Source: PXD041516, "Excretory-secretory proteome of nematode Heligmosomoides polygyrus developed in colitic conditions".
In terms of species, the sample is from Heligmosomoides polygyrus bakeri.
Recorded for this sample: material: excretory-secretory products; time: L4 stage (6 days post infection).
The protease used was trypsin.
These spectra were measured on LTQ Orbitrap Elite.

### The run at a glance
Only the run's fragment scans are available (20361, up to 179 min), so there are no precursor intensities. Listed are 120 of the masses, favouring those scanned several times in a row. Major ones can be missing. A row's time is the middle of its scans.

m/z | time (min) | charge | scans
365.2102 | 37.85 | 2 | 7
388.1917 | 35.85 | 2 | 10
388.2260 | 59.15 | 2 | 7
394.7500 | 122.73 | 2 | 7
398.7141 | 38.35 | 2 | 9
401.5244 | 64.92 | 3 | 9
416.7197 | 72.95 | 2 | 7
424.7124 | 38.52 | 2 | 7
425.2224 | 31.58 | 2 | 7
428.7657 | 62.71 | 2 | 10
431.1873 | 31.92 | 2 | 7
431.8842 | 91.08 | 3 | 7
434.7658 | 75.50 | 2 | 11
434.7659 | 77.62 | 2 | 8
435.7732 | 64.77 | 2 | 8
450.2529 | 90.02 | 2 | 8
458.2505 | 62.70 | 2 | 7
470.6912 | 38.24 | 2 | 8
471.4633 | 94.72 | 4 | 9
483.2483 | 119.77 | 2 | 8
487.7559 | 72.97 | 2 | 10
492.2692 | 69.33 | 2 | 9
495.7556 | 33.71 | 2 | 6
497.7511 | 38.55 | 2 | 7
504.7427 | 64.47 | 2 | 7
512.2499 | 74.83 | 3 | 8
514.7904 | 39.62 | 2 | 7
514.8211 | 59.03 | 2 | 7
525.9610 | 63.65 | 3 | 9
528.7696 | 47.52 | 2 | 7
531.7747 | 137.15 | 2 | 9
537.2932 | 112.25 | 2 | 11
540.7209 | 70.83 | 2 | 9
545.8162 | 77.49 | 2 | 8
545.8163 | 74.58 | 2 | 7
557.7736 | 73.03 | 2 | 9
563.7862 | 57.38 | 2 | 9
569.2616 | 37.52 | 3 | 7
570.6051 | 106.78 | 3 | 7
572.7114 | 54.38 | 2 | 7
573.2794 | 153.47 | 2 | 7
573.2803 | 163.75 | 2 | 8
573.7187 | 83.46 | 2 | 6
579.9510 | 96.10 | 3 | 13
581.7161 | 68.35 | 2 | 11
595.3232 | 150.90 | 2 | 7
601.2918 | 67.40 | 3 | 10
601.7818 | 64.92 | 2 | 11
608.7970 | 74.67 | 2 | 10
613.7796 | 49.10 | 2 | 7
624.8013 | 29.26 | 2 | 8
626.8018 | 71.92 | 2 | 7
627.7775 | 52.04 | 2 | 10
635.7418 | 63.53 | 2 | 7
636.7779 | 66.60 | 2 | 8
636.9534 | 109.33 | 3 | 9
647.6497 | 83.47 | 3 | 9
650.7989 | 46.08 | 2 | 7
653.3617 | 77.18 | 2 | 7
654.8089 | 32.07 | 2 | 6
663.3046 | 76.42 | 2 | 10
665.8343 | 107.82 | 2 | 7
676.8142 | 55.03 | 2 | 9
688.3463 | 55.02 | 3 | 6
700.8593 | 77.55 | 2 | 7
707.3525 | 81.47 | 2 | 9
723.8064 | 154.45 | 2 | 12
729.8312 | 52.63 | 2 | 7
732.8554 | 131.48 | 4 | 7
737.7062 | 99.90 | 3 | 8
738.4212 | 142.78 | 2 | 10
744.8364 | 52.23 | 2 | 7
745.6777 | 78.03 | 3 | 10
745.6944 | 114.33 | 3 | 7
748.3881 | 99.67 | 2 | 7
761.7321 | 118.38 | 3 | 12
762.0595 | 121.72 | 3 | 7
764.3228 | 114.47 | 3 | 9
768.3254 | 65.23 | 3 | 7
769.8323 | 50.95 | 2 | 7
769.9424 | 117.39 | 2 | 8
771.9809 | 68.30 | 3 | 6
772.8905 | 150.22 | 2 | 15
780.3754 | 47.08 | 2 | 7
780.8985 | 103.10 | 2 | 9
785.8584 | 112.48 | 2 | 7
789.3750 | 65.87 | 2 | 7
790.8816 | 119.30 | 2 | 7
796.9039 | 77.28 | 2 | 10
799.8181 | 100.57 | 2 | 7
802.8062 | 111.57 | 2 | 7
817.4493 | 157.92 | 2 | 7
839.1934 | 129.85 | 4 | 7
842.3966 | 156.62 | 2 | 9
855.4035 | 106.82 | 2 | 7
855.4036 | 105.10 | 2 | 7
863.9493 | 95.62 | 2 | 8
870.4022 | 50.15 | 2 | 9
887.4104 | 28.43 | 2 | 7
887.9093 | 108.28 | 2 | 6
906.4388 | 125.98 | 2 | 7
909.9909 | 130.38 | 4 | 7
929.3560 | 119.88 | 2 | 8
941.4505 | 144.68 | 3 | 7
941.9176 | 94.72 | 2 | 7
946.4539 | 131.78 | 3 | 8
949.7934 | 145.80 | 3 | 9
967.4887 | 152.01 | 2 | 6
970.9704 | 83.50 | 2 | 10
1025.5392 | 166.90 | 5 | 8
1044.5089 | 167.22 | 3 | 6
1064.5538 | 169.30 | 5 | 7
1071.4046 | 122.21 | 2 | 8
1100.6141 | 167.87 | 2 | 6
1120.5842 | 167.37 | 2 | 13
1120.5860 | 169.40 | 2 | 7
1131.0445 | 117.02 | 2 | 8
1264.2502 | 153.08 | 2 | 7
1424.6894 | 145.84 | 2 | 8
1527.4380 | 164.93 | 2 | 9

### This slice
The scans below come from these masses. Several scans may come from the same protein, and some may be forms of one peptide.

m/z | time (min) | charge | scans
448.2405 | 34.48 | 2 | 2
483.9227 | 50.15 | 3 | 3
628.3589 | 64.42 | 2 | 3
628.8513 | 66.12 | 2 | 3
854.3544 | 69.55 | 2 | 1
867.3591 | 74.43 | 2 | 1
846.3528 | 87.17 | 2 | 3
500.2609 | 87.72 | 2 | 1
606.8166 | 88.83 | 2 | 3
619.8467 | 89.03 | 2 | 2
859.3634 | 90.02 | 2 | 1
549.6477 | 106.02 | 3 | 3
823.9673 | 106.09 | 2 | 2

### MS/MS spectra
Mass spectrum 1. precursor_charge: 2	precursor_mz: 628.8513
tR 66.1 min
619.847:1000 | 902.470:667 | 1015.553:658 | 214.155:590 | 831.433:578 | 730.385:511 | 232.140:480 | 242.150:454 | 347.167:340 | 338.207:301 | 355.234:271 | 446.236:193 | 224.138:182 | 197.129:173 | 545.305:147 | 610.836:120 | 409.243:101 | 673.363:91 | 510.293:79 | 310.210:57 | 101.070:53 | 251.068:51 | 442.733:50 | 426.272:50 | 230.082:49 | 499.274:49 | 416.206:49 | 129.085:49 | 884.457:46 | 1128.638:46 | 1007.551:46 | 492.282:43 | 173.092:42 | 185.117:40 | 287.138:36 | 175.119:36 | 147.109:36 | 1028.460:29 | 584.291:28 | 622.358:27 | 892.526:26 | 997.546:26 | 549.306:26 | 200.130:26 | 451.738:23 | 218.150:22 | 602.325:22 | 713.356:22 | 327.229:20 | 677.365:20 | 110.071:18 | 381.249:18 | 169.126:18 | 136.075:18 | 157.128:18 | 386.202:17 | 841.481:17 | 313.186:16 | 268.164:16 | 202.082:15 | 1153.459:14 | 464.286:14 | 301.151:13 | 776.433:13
Peaks accounted for:
175.119: y1
232.140: y2
347.167: y3
446.236: y4
545.305: y5
673.363: y6
730.385: y7
831.433: y8
902.470: y9
451.738: y9^2+
1015.553: y10
1128.638: y11
242.150: b2
355.234: b3
426.272: b4
713.356: y7-NH3
884.457: y9-H2O
442.733: y9-H2O^2+
997.546: y10-H2O
499.274: y10-H2O^2+
224.138: b2-H2O
338.207: b3-NH3
409.243: b4-NH3
510.293: b5-NH3
892.526: b9-H2O
1007.551: b10-H2O
101.070: a1
214.155: a2
619.847: prec-H2O^2+
173.092: int AT
386.202: int TGQV
Rank 1: QLLATGQVVN[Deamidated]GR (near certain)
From: Venom allergen/ancylostoma secreted protein-like 2 isoform 1 (G4XWW7)

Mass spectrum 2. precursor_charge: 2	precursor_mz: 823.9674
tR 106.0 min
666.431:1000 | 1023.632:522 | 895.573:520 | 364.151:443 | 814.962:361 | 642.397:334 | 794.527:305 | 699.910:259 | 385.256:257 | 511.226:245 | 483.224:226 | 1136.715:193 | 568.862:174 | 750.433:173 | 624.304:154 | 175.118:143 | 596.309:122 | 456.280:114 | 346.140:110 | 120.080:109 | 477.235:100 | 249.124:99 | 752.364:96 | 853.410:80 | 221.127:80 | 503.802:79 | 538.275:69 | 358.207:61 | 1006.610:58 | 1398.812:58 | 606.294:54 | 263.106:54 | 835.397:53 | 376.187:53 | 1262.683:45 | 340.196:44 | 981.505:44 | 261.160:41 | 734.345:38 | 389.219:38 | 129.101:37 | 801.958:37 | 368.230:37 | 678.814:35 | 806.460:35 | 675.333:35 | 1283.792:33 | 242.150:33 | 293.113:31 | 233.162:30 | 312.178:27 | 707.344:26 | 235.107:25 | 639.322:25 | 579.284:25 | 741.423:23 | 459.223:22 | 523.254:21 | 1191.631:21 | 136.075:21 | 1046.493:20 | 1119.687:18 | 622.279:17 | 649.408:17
Peaks accounted for:
175.118: y1
385.256: y3
666.431: y6
794.527: y7
895.573: y8
1023.632: y9
1136.715: y10
568.862: y10^2+
1283.792: y11
642.397: y11^2+
1398.812: y12
699.910: y12^2+
750.433: y13^2+
249.124: b2
364.151: b3
624.304: b5
752.364: b6
853.410: b7
981.505: b8
1191.631: b10
1262.683: b11
368.230: y3-NH3
649.408: y6-NH3
1006.610: y9-NH3
503.802: y9-NH3^2+
1119.687: y10-NH3
741.423: y13-H2O^2+
346.140: b3-H2O
606.294: b5-H2O
734.345: b6-H2O
835.397: b7-H2O
221.127: a2
596.309: a5
814.962: prec-H2O^2+
242.150: int LQ
261.160: int FL
340.196: int QTK-H2O
358.207: int QTK
376.187: int DFL
389.219: int FLQ
477.235: int TDFL
120.080: immonium F
Rank 1: FTDFLQTKPLAPIR (near certain)
From: Venom allergen/ancylostoma secreted protein-like 2 isoform 1 (G4XWW7)

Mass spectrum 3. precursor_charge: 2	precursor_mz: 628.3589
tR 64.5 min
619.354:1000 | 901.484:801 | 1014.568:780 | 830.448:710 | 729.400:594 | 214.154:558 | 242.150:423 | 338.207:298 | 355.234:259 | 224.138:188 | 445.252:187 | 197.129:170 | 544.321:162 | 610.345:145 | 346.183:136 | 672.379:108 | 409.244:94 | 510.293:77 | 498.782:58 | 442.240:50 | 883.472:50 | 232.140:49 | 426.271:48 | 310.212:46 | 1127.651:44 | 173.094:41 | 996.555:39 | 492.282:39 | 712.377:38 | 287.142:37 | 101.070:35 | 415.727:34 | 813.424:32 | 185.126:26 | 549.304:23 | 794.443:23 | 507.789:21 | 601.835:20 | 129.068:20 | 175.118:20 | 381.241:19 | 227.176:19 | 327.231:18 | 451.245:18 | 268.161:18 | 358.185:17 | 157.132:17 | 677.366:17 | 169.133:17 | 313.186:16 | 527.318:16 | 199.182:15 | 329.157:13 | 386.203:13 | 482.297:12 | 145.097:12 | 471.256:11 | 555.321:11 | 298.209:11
Relative to scan 1, the neutral mass is about 0.98 Da lighter. The peaks in common include scan 1's b2, b3, b4, y1 and y2. Shifted by that mass: that scan's y3 to 346.183, y4 to 445.252, y5 to 544.321, y6 to 672.379, y7 to 729.400.
Peaks accounted for:
175.118: y1
232.140: y2
346.183: y3
445.252: y4
544.321: y5
672.379: y6
729.400: y7
830.448: y8
415.727: y8^2+
901.484: y9
451.245: y9^2+
1014.568: y10
507.789: y10^2+
1127.651: y11
242.150: b2
355.234: b3
426.271: b4
527.318: b5
329.157: y3-NH3
712.377: y7-NH3
813.424: y8-NH3
883.472: y9-H2O
442.240: y9-H2O^2+
996.555: y10-H2O
498.782: y10-H2O^2+
555.321: y11-H2O^2+
224.138: b2-H2O
338.207: b3-NH3
409.244: b4-NH3
510.293: b5-NH3
794.443: b8-NH3
101.070: a1
214.154: a2
619.354: prec-H2O^2+
157.132: int LA-CO
185.126: int LA
199.182: int LL-CO
227.176: int LL
313.186: int VVN
386.203: int TGQV
Rank 1: QLLATGQVVNGR (near certain)
From: Venom allergen/ancylostoma secreted protein-like 2 isoform 1 (G4XWW7)

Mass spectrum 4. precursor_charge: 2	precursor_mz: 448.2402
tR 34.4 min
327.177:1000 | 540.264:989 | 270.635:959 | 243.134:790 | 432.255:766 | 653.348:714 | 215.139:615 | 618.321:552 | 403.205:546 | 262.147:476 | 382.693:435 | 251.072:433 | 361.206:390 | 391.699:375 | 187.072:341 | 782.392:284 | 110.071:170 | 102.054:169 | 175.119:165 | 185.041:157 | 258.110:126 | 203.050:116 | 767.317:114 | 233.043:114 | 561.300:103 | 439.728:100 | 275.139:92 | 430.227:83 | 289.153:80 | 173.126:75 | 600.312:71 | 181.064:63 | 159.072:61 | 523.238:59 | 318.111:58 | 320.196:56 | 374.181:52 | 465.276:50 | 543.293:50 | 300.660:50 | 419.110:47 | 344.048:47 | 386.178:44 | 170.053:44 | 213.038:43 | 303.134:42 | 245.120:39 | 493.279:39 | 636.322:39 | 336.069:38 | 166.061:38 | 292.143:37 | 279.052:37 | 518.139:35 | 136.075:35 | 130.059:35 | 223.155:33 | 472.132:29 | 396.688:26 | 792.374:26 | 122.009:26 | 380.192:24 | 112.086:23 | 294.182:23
Peaks accounted for:
175.119: y1
403.205: y3
540.264: y4
270.635: y4^2+
653.348: y5
327.177: y5^2+
782.392: y6
391.699: y6^2+
243.134: b2
493.279: b4
386.178: y3-NH3
523.238: y4-NH3
636.322: y5-NH3
382.693: y6-H2O^2+
215.139: a2
439.728: prec-NH3^2+
380.192: int EIH
102.054: immonium E
110.071: immonium H
112.086: immonium R-NH3
Rank 1: LEIHNNR (near certain)
From: Venom allergen/ancylostoma secreted protein-like 2 isoform 1 (G4XWW7)

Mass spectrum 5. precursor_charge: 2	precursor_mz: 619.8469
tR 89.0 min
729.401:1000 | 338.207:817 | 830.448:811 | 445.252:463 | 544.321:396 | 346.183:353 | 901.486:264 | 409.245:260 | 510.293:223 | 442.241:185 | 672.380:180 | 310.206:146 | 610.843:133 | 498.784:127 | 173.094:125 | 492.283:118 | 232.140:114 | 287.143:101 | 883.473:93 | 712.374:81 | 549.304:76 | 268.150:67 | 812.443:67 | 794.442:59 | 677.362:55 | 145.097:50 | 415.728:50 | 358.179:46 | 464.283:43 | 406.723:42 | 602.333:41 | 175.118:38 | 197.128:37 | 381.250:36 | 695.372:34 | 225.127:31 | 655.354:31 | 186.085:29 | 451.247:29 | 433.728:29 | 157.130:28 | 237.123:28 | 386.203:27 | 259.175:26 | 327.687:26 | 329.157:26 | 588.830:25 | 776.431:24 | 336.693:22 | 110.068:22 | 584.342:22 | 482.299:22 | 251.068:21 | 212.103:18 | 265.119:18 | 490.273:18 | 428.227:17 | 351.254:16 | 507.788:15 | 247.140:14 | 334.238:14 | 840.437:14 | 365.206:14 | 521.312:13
Compared with scan 3, the neutral mass is about 17.02 Da lighter. Shared peaks include scan 3's y5, y6, y7, y8, y8^2+, y9, y9^2+ and y10^2+. Moved by the same mass: that scan's b3 to 338.207, b4 to 409.245, b5 to 510.293.
Peaks accounted for:
175.118: y1
232.140: y2
346.183: y3
445.252: y4
544.321: y5
672.380: y6
336.693: y6^2+
729.401: y7
365.206: y7^2+
830.448: y8
415.728: y8^2+
901.486: y9
451.247: y9^2+
507.788: y10^2+
338.207: b3
409.245: b4
510.293: b5
695.372: b7
794.442: b8
329.157: y3-NH3
428.227: y4-NH3
655.354: y6-NH3
712.374: y7-NH3
812.443: y8-H2O
406.723: y8-H2O^2+
883.473: y9-H2O
442.241: y9-H2O^2+
498.784: y10-H2O^2+
492.283: b5-H2O
549.304: b6-H2O
677.362: b7-H2O
776.431: b8-H2O
197.128: a2
381.250: a4
482.299: a5
610.843: prec-H2O^2+
386.203: int TGQV
Rank 1: [Gln->pyro-Glu]-QLLATGQVVNGR (near certain)
From: Venom allergen/ancylostoma secreted protein-like 2 isoform 1 (G4XWW7)

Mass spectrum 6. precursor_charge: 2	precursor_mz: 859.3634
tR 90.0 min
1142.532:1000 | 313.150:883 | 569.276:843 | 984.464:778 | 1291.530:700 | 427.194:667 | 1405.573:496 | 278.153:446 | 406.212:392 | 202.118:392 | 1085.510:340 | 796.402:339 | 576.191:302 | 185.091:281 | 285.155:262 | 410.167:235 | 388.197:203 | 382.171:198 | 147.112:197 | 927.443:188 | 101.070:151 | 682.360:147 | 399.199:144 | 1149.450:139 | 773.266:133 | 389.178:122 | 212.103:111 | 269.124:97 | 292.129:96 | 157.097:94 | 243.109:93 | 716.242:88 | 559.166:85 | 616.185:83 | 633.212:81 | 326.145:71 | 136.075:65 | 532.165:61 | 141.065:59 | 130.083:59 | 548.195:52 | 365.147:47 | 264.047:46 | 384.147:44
Peaks accounted for:
147.112: y1
278.153: y2
406.212: y3
569.276: y4
682.360: y5
796.402: y6
927.443: y7
984.464: y8
1085.510: y9
1142.532: y10
1291.530: y11
1405.573: y12
185.091: b2
313.150: b3
427.194: b4
576.191: b5
633.212: b6
1149.450: b11
410.167: b4-NH3
559.166: b5-NH3
616.185: b6-NH3
716.242: b7-H2O
773.266: b8-H2O
157.097: a2
285.155: a3
399.199: a4
548.195: a5
243.109: int QN
264.047: int NC[Methylthio]
292.129: int YQ
101.070: immonium Q
136.075: immonium Y
Rank 1: [Delta:H(2)C(2)]-TGQNC[Methylthio]GTGMNIYQMK (likely)
From: Venom allergen/ancylostoma secreted protein-like 2 isoform 1 (G4XWW7), if the peptide is right

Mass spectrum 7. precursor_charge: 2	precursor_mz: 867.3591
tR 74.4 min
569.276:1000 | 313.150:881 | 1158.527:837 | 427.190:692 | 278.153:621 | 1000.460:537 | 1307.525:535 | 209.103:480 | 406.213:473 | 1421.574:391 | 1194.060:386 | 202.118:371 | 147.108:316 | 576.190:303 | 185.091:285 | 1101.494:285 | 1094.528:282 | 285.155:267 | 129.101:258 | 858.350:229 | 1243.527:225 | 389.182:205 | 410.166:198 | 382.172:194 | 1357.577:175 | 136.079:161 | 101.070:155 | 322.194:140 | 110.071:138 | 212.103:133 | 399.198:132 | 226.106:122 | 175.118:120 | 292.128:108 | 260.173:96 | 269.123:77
Peaks accounted for:
278.153: y2
406.213: y3
569.276: y4
1000.460: y8
1158.527: y10
1307.525: y11
1421.574: y12
185.091: b2
313.150: b3
427.190: b4
576.190: b5
129.101: y1-H2O
389.182: y3-NH3
1094.528: y10-CH4SO
1243.527: y11-CH4SO
1357.577: y12-CH4SO
410.166: b4-NH3
285.155: a3
399.198: a4
858.350: prec-H2O^2+
292.128: int YQ
101.070: immonium Q
Rank 1: [Delta:H(2)C(2)]-TGQNC[Methylthio]GTGM[Oxidation]NIYQMK (very likely)
From: Venom allergen/ancylostoma secreted protein-like 2 isoform 1 (G4XWW7)

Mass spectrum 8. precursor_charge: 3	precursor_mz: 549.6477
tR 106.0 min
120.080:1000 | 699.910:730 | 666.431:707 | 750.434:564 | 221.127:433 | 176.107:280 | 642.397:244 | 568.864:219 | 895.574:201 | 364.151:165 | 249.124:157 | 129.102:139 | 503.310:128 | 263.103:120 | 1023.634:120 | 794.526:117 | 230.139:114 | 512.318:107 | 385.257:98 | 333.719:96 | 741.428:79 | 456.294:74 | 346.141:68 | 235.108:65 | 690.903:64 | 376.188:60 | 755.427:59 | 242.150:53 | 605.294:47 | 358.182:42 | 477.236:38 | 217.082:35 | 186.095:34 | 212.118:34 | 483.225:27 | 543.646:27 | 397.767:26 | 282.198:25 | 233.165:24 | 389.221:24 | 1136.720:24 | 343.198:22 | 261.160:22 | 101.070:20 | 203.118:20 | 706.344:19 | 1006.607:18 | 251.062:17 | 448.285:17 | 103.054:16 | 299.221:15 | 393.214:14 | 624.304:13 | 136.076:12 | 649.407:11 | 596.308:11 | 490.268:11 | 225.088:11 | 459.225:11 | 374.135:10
Same neutral mass as scan 2, in a different charge state and at about the same time. Shared peaks include scan 2's y7, y8, y9, y10, y10^2+, y11^2+, y12^2+ and y13^2+.
Peaks accounted for:
385.257: y3
456.294: y4
666.431: y6
333.719: y6^2+
794.526: y7
397.767: y7^2+
895.574: y8
1023.634: y9
512.318: y9^2+
1136.720: y10
568.864: y10^2+
642.397: y11^2+
699.910: y12^2+
750.434: y13^2+
249.124: b2
364.151: b3
624.304: b5
649.407: y6-NH3
1006.607: y9-NH3
503.310: y9-H2O^2+
690.903: y12-H2O^2+
741.428: y13-H2O^2+
346.141: b3-H2O
221.127: a2
596.308: a5
543.646: prec-H2O^3+
217.082: int TD
233.165: int FL-CO
235.108: int DF-CO
242.150: int LQ
261.160: int FL
263.103: int DF
343.198: int LQT
376.188: int DFL
389.221: int FLQ
477.236: int TDFL
490.268: int FLQT
101.070: immonium Q
120.080: immonium F
Rank 1: FTDFLQTKPLAPIR (near certain)
From: Venom allergen/ancylostoma secreted protein-like 2 isoform 1 (G4XWW7)

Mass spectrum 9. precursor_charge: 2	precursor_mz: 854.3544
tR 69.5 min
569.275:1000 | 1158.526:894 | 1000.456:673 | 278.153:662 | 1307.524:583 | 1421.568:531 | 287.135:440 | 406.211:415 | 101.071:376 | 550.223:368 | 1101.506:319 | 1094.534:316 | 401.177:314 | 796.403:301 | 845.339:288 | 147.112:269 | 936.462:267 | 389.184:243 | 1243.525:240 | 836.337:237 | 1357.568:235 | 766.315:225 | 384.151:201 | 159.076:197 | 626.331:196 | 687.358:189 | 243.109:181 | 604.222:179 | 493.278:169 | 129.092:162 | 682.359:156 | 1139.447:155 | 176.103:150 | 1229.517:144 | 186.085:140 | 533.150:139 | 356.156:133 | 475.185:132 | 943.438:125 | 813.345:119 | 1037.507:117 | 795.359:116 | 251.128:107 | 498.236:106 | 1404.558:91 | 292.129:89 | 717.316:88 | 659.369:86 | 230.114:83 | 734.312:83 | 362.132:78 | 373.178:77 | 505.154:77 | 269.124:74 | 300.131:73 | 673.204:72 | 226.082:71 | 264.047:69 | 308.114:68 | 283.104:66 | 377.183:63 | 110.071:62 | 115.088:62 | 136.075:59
Against scan 7, the neutral mass is about 26.01 Da lighter. The peaks in common include scan 7's y2, y3, y4, y8, y10, y11 and y12. Shifted by that mass: scan 7's b2 to 159.076, b3 to 287.135, b4 to 401.177.
Peaks accounted for:
147.112: y1
278.153: y2
406.211: y3
569.275: y4
682.359: y5
796.403: y6
943.438: y7
1000.456: y8
1101.506: y9
1158.526: y10
1307.524: y11
1421.568: y12
159.076: b2
287.135: b3
401.177: b4
389.184: y3-NH3
936.462: y8-CH4SO
1037.507: y9-CH4SO
1094.534: y10-CH4SO
1243.525: y11-CH4SO
1357.568: y12-CH4SO
766.315: y13-H2O^2+
269.124: b3-H2O
384.151: b4-NH3
533.150: b5-NH3
845.339: prec-H2O^2+
186.085: int GQ
243.109: int QN
264.047: int NC[Methylthio]
292.129: int YQ
300.131: int GQN
101.071: immonium Q
136.075: immonium Y
Rank 1: TGQNC[Methylthio]GTGM[Oxidation]NIYQMK (near certain)
From: Venom allergen/ancylostoma secreted protein-like 2 isoform 1 (G4XWW7)

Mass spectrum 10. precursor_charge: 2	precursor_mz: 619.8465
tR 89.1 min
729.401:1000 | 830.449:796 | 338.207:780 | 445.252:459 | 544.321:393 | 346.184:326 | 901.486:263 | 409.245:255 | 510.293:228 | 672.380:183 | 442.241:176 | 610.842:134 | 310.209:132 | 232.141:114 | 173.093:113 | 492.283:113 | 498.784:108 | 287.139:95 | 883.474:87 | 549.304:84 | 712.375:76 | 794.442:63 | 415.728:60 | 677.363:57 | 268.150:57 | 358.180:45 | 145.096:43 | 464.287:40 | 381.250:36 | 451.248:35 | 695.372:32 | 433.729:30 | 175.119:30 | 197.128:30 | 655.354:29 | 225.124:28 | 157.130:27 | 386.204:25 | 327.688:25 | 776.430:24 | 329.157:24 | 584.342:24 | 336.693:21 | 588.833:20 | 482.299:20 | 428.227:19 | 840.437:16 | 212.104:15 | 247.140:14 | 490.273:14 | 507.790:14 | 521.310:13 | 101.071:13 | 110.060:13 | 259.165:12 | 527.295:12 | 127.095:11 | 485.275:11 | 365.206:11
Same precursor as scan 5 and at about the same time. Recurring here: scan 5's y6^2+, y7, y7^2+, y8, y8^2+, y9, y9^2+ and y10^2+.
Peaks accounted for:
175.119: y1
232.141: y2
346.184: y3
445.252: y4
544.321: y5
672.380: y6
336.693: y6^2+
729.401: y7
365.206: y7^2+
830.449: y8
415.728: y8^2+
901.486: y9
451.248: y9^2+
507.790: y10^2+
225.124: b2
338.207: b3
409.245: b4
510.293: b5
695.372: b7
794.442: b8
329.157: y3-NH3
428.227: y4-NH3
527.295: y5-NH3
655.354: y6-NH3
712.375: y7-NH3
883.474: y9-H2O
442.241: y9-H2O^2+
498.784: y10-H2O^2+
492.283: b5-H2O
549.304: b6-H2O
677.363: b7-H2O
776.430: b8-H2O
197.128: a2
381.250: a4
482.299: a5
610.842: prec-H2O^2+
145.096: int AT-CO
173.093: int AT
386.204: int TGQV
101.071: immonium Q
Rank 1: [Gln->pyro-Glu]-QLLATGQVVNGR (near certain)
From: Venom allergen/ancylostoma secreted protein-like 2 isoform 1 (G4XWW7)

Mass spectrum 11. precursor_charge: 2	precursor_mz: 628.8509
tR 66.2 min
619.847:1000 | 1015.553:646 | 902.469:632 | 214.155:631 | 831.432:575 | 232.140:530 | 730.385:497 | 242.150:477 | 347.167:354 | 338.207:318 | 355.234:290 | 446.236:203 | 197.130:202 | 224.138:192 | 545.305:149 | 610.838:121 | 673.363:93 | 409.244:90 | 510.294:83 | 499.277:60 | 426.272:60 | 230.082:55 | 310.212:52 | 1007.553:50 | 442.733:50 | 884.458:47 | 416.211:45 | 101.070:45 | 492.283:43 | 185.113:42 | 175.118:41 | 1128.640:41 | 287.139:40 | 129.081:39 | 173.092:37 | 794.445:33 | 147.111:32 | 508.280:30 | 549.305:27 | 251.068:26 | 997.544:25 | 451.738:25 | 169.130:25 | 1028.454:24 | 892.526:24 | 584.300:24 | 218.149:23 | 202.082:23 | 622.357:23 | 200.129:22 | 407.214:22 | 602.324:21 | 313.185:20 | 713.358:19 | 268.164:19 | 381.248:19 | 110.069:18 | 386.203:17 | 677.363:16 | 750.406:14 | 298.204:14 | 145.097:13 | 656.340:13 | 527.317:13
The same precursor as scan 1 and at about the same time. Shared peaks include scan 1's y5, y6, y7, y8, y9, y9^2+, y10 and y11.
Peaks accounted for:
175.118: y1
232.140: y2
347.167: y3
446.236: y4
545.305: y5
673.363: y6
730.385: y7
831.432: y8
902.469: y9
451.738: y9^2+
1015.553: y10
508.280: y10^2+
1128.640: y11
242.150: b2
355.234: b3
426.272: b4
527.317: b5
656.340: y6-NH3
713.358: y7-NH3
407.214: y8-H2O^2+
884.458: y9-H2O
442.733: y9-H2O^2+
997.544: y10-H2O
499.277: y10-H2O^2+
224.138: b2-H2O
338.207: b3-NH3
409.244: b4-NH3
510.294: b5-NH3
794.445: b8-NH3
892.526: b9-H2O
1007.553: b10-H2O
101.070: a1
214.155: a2
619.847: prec-H2O^2+
145.097: int AT-CO
173.092: int AT
386.203: int TGQV
Rank 1: QLLATGQVVN[Deamidated]GR (near certain)
From: Venom allergen/ancylostoma secreted protein-like 2 isoform 1 (G4XWW7)

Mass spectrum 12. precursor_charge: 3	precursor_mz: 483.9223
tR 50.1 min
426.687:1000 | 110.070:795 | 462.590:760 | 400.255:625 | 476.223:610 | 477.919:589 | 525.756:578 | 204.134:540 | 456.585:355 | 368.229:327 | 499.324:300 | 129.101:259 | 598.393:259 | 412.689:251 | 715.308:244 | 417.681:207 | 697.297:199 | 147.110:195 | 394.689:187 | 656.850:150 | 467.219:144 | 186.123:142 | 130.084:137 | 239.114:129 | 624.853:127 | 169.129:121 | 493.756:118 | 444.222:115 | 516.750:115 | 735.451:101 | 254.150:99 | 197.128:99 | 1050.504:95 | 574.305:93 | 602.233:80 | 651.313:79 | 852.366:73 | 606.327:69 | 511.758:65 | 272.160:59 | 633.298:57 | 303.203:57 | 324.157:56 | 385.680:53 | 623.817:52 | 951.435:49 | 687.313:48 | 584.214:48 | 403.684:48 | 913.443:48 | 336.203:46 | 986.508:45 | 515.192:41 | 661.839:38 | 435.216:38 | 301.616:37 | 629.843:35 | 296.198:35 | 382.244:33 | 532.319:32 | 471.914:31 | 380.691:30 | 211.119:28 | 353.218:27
Peaks accounted for:
204.134: y2
303.203: y3
400.255: y4
499.324: y5
598.393: y6
735.451: y7
368.229: y7^2+
606.327: y11^2+
656.850: y12^2+
239.114: b2
515.192: b4
301.616: b5^2+
715.308: b6
852.366: b7
426.687: b7^2+
951.435: b8
476.223: b8^2+
1050.504: b9
525.756: b9^2+
623.817: b11^2+
129.101: y1-H2O
130.084: y1-NH3
186.123: y2-H2O
382.244: y4-H2O
624.853: y12-CH4SO^2+
584.214: b5-H2O
651.313: b6-CH4SO
697.297: b6-H2O
417.681: b7-H2O^2+
467.219: b8-H2O^2+
986.508: b9-CH4SO
516.750: b9-H2O^2+
211.119: a2
687.313: a6
462.590: prec-CH4SO^3+
477.919: prec-H2O^3+
197.128: int VP
254.150: int PVG
296.198: int VVP
336.203: int HVV
353.218: int VPVG
110.070: immonium H
Rank 1: HTM[Oxidation]ESLHVVPVGK (likely)

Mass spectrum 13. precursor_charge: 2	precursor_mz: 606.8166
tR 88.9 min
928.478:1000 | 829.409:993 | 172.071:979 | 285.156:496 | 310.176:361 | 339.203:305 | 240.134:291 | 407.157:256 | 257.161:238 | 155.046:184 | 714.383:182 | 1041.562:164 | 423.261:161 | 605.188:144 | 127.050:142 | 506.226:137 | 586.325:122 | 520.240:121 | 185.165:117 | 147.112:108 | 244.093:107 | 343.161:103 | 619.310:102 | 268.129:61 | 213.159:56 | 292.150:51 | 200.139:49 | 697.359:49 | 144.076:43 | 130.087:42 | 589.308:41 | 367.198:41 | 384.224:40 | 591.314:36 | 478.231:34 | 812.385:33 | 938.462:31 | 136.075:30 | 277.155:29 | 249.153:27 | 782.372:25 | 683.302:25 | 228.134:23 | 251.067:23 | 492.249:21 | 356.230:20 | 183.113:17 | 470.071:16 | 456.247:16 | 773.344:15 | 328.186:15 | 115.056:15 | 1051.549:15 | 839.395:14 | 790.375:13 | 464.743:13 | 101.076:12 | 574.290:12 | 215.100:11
Peaks accounted for:
147.112: y1
310.176: y2
423.261: y3
586.325: y4
714.383: y5
829.409: y6
928.478: y7
464.743: y7^2+
1041.562: y8
172.071: b2
285.156: b3
384.224: b4
790.375: b7
130.087: y1-NH3
697.359: y5-NH3
812.385: y6-NH3
155.046: b2-NH3
268.129: b3-NH3
367.198: b4-NH3
773.344: b7-NH3
144.076: a2
257.161: a3
356.230: a4
185.165: int IV-CO
200.139: int NI-CO
213.159: int IV
228.134: int NI
244.093: int DQ
277.155: int YI
328.186: int IVD
343.161: int VDQ
407.157: int DQY
456.247: int IVDQ
506.226: int VDQY
520.240: int DQYI
136.075: immonium Y
Rank 1: GNIVDQYIYK (near certain)
From: Venom allergen/ancylostoma secreted protein-like 2 isoform 1 (G4XWW7)

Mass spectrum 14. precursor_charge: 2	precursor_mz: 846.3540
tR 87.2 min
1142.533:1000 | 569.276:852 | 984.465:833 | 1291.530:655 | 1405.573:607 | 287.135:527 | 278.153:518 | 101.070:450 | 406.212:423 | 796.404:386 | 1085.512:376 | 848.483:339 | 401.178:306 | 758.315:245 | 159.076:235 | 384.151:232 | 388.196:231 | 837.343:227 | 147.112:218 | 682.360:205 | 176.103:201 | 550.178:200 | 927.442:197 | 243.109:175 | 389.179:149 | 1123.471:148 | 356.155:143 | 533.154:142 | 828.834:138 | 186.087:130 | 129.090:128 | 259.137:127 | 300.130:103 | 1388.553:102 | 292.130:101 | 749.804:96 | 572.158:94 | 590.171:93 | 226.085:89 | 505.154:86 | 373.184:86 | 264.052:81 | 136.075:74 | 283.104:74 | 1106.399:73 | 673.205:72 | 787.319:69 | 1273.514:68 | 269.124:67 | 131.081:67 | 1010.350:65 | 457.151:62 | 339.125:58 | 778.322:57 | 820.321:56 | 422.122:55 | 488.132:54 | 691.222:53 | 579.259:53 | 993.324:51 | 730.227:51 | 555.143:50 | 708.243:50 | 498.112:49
Against scan 9, the neutral mass is about 16.00 Da lighter. Recurring here: scan 9's b3, b4, y1, y2, y3, y4, y5 and y6. Shifted by that mass: that scan's y7 to 927.442, y8 to 984.465, y9 to 1085.512, y10 to 1142.533, y11 to 1291.530.
Peaks accounted for:
147.112: y1
278.153: y2
406.212: y3
569.276: y4
682.360: y5
796.404: y6
927.442: y7
984.465: y8
1085.512: y9
1142.533: y10
1291.530: y11
1405.573: y12
159.076: b2
287.135: b3
401.178: b4
550.178: b5
708.243: b7
1010.350: b10
1273.514: y11-H2O
1388.553: y12-NH3
758.315: y13-H2O^2+
787.319: y14-NH3^2+
269.124: b3-H2O
384.151: b4-NH3
533.154: b5-NH3
590.171: b6-NH3
691.222: b7-NH3
993.324: b10-NH3
1106.399: b11-NH3
131.081: a2
259.137: a3
373.184: a4
837.343: prec-H2O^2+
186.087: int GQ
243.109: int QN
292.130: int YQ
300.130: int GQN
101.070: immonium Q
136.075: immonium Y
Rank 1: TGQNC[Methylthio]GTGMNIYQMK (near certain)
From: Venom allergen/ancylostoma secreted protein-like 2 isoform 1 (G4XWW7)

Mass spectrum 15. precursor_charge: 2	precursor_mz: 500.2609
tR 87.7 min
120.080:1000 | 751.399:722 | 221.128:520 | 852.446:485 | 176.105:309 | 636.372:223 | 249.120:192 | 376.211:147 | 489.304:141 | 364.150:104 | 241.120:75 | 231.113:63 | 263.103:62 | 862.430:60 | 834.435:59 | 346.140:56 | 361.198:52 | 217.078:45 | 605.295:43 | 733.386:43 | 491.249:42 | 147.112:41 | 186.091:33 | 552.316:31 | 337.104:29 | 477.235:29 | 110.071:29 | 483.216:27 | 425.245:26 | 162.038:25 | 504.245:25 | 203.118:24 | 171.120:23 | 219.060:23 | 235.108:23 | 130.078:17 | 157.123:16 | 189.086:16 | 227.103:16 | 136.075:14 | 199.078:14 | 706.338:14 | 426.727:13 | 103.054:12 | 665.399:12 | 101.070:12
Relative to scan 2, the neutral mass is about 647.41 Da lighter. Shared peaks include scan 2's b2 and b3. Shifted by that mass, divided by the ion's charge: scan 2's y7 to 147.112 (y1 here), y10 to 489.304 (y4 here), y11 to 636.372 (y5 here), y12 to 751.399 (y6 here), y13^2+ to 426.727 (y7^2+ here).
Peaks accounted for:
147.112: y1
489.304: y4
636.372: y5
751.399: y6
852.446: y7
426.727: y7^2+
249.120: b2
364.150: b3
733.386: y6-H2O
834.435: y7-H2O
231.113: b2-H2O
346.140: b3-H2O
221.128: a2
235.108: int DF-CO
263.103: int DF
477.235: int TDFL
504.245: int DFLQ
101.070: immonium Q
120.080: immonium F
Rank 1: FTDFLQTK (near certain)
From: Venom allergen/ancylostoma secreted protein-like 2 isoform 1 (G4XWW7)

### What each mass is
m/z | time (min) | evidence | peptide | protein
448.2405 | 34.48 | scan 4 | LEIHNNR | Venom allergen/ancylostoma secreted protein-like 2 isoform 1 (G4XWW7)
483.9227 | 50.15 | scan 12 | HTM[Oxidation]ESLHVVPVGK (uncertain) | -
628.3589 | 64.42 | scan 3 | QLLATGQVVNGR | Venom allergen/ancylostoma secreted protein-like 2 isoform 1 (G4XWW7)
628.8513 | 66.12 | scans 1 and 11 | QLLATGQVVN[Deamidated]GR | Venom allergen/ancylostoma secreted protein-like 2 isoform 1 (G4XWW7)
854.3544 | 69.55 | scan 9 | TGQNC[Methylthio]GTGM[Oxidation]NIYQMK | Venom allergen/ancylostoma secreted protein-like 2 isoform 1 (G4XWW7)
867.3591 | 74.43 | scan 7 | [Delta:H(2)C(2)]-TGQNC[Methylthio]GTGM[Oxidation]NIYQMK | Venom allergen/ancylostoma secreted protein-like 2 isoform 1 (G4XWW7)
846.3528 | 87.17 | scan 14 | TGQNC[Methylthio]GTGMNIYQMK | Venom allergen/ancylostoma secreted protein-like 2 isoform 1 (G4XWW7)
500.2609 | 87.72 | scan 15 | FTDFLQTK | Venom allergen/ancylostoma secreted protein-like 2 isoform 1 (G4XWW7)
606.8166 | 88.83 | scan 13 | GNIVDQYIYK | Venom allergen/ancylostoma secreted protein-like 2 isoform 1 (G4XWW7)
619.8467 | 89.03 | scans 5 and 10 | [Gln->pyro-Glu]-QLLATGQVVNGR | Venom allergen/ancylostoma secreted protein-like 2 isoform 1 (G4XWW7)
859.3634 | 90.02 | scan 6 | [Delta:H(2)C(2)]-TGQNC[Methylthio]GTGMNIYQMK (uncertain) | Venom allergen/ancylostoma secreted protein-like 2 isoform 1 (G4XWW7), if the peptide is right
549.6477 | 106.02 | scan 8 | FTDFLQTKPLAPIR | Venom allergen/ancylostoma secreted protein-like 2 isoform 1 (G4XWW7)
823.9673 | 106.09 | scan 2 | FTDFLQTKPLAPIR | Venom allergen/ancylostoma secreted protein-like 2 isoform 1 (G4XWW7)

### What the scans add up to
- Scans 1, 2, 3, 4, 5, 7, 8, 9, 10, 11, 13, 14 and 15: 6 peptides of Venom allergen/ancylostoma secreted protein-like 2 isoform 1 (G4XWW7). These scans cover residues 285-291, 293-319, 390-403 and 436-445 of its 471 residues. Scan 6 may belong here too.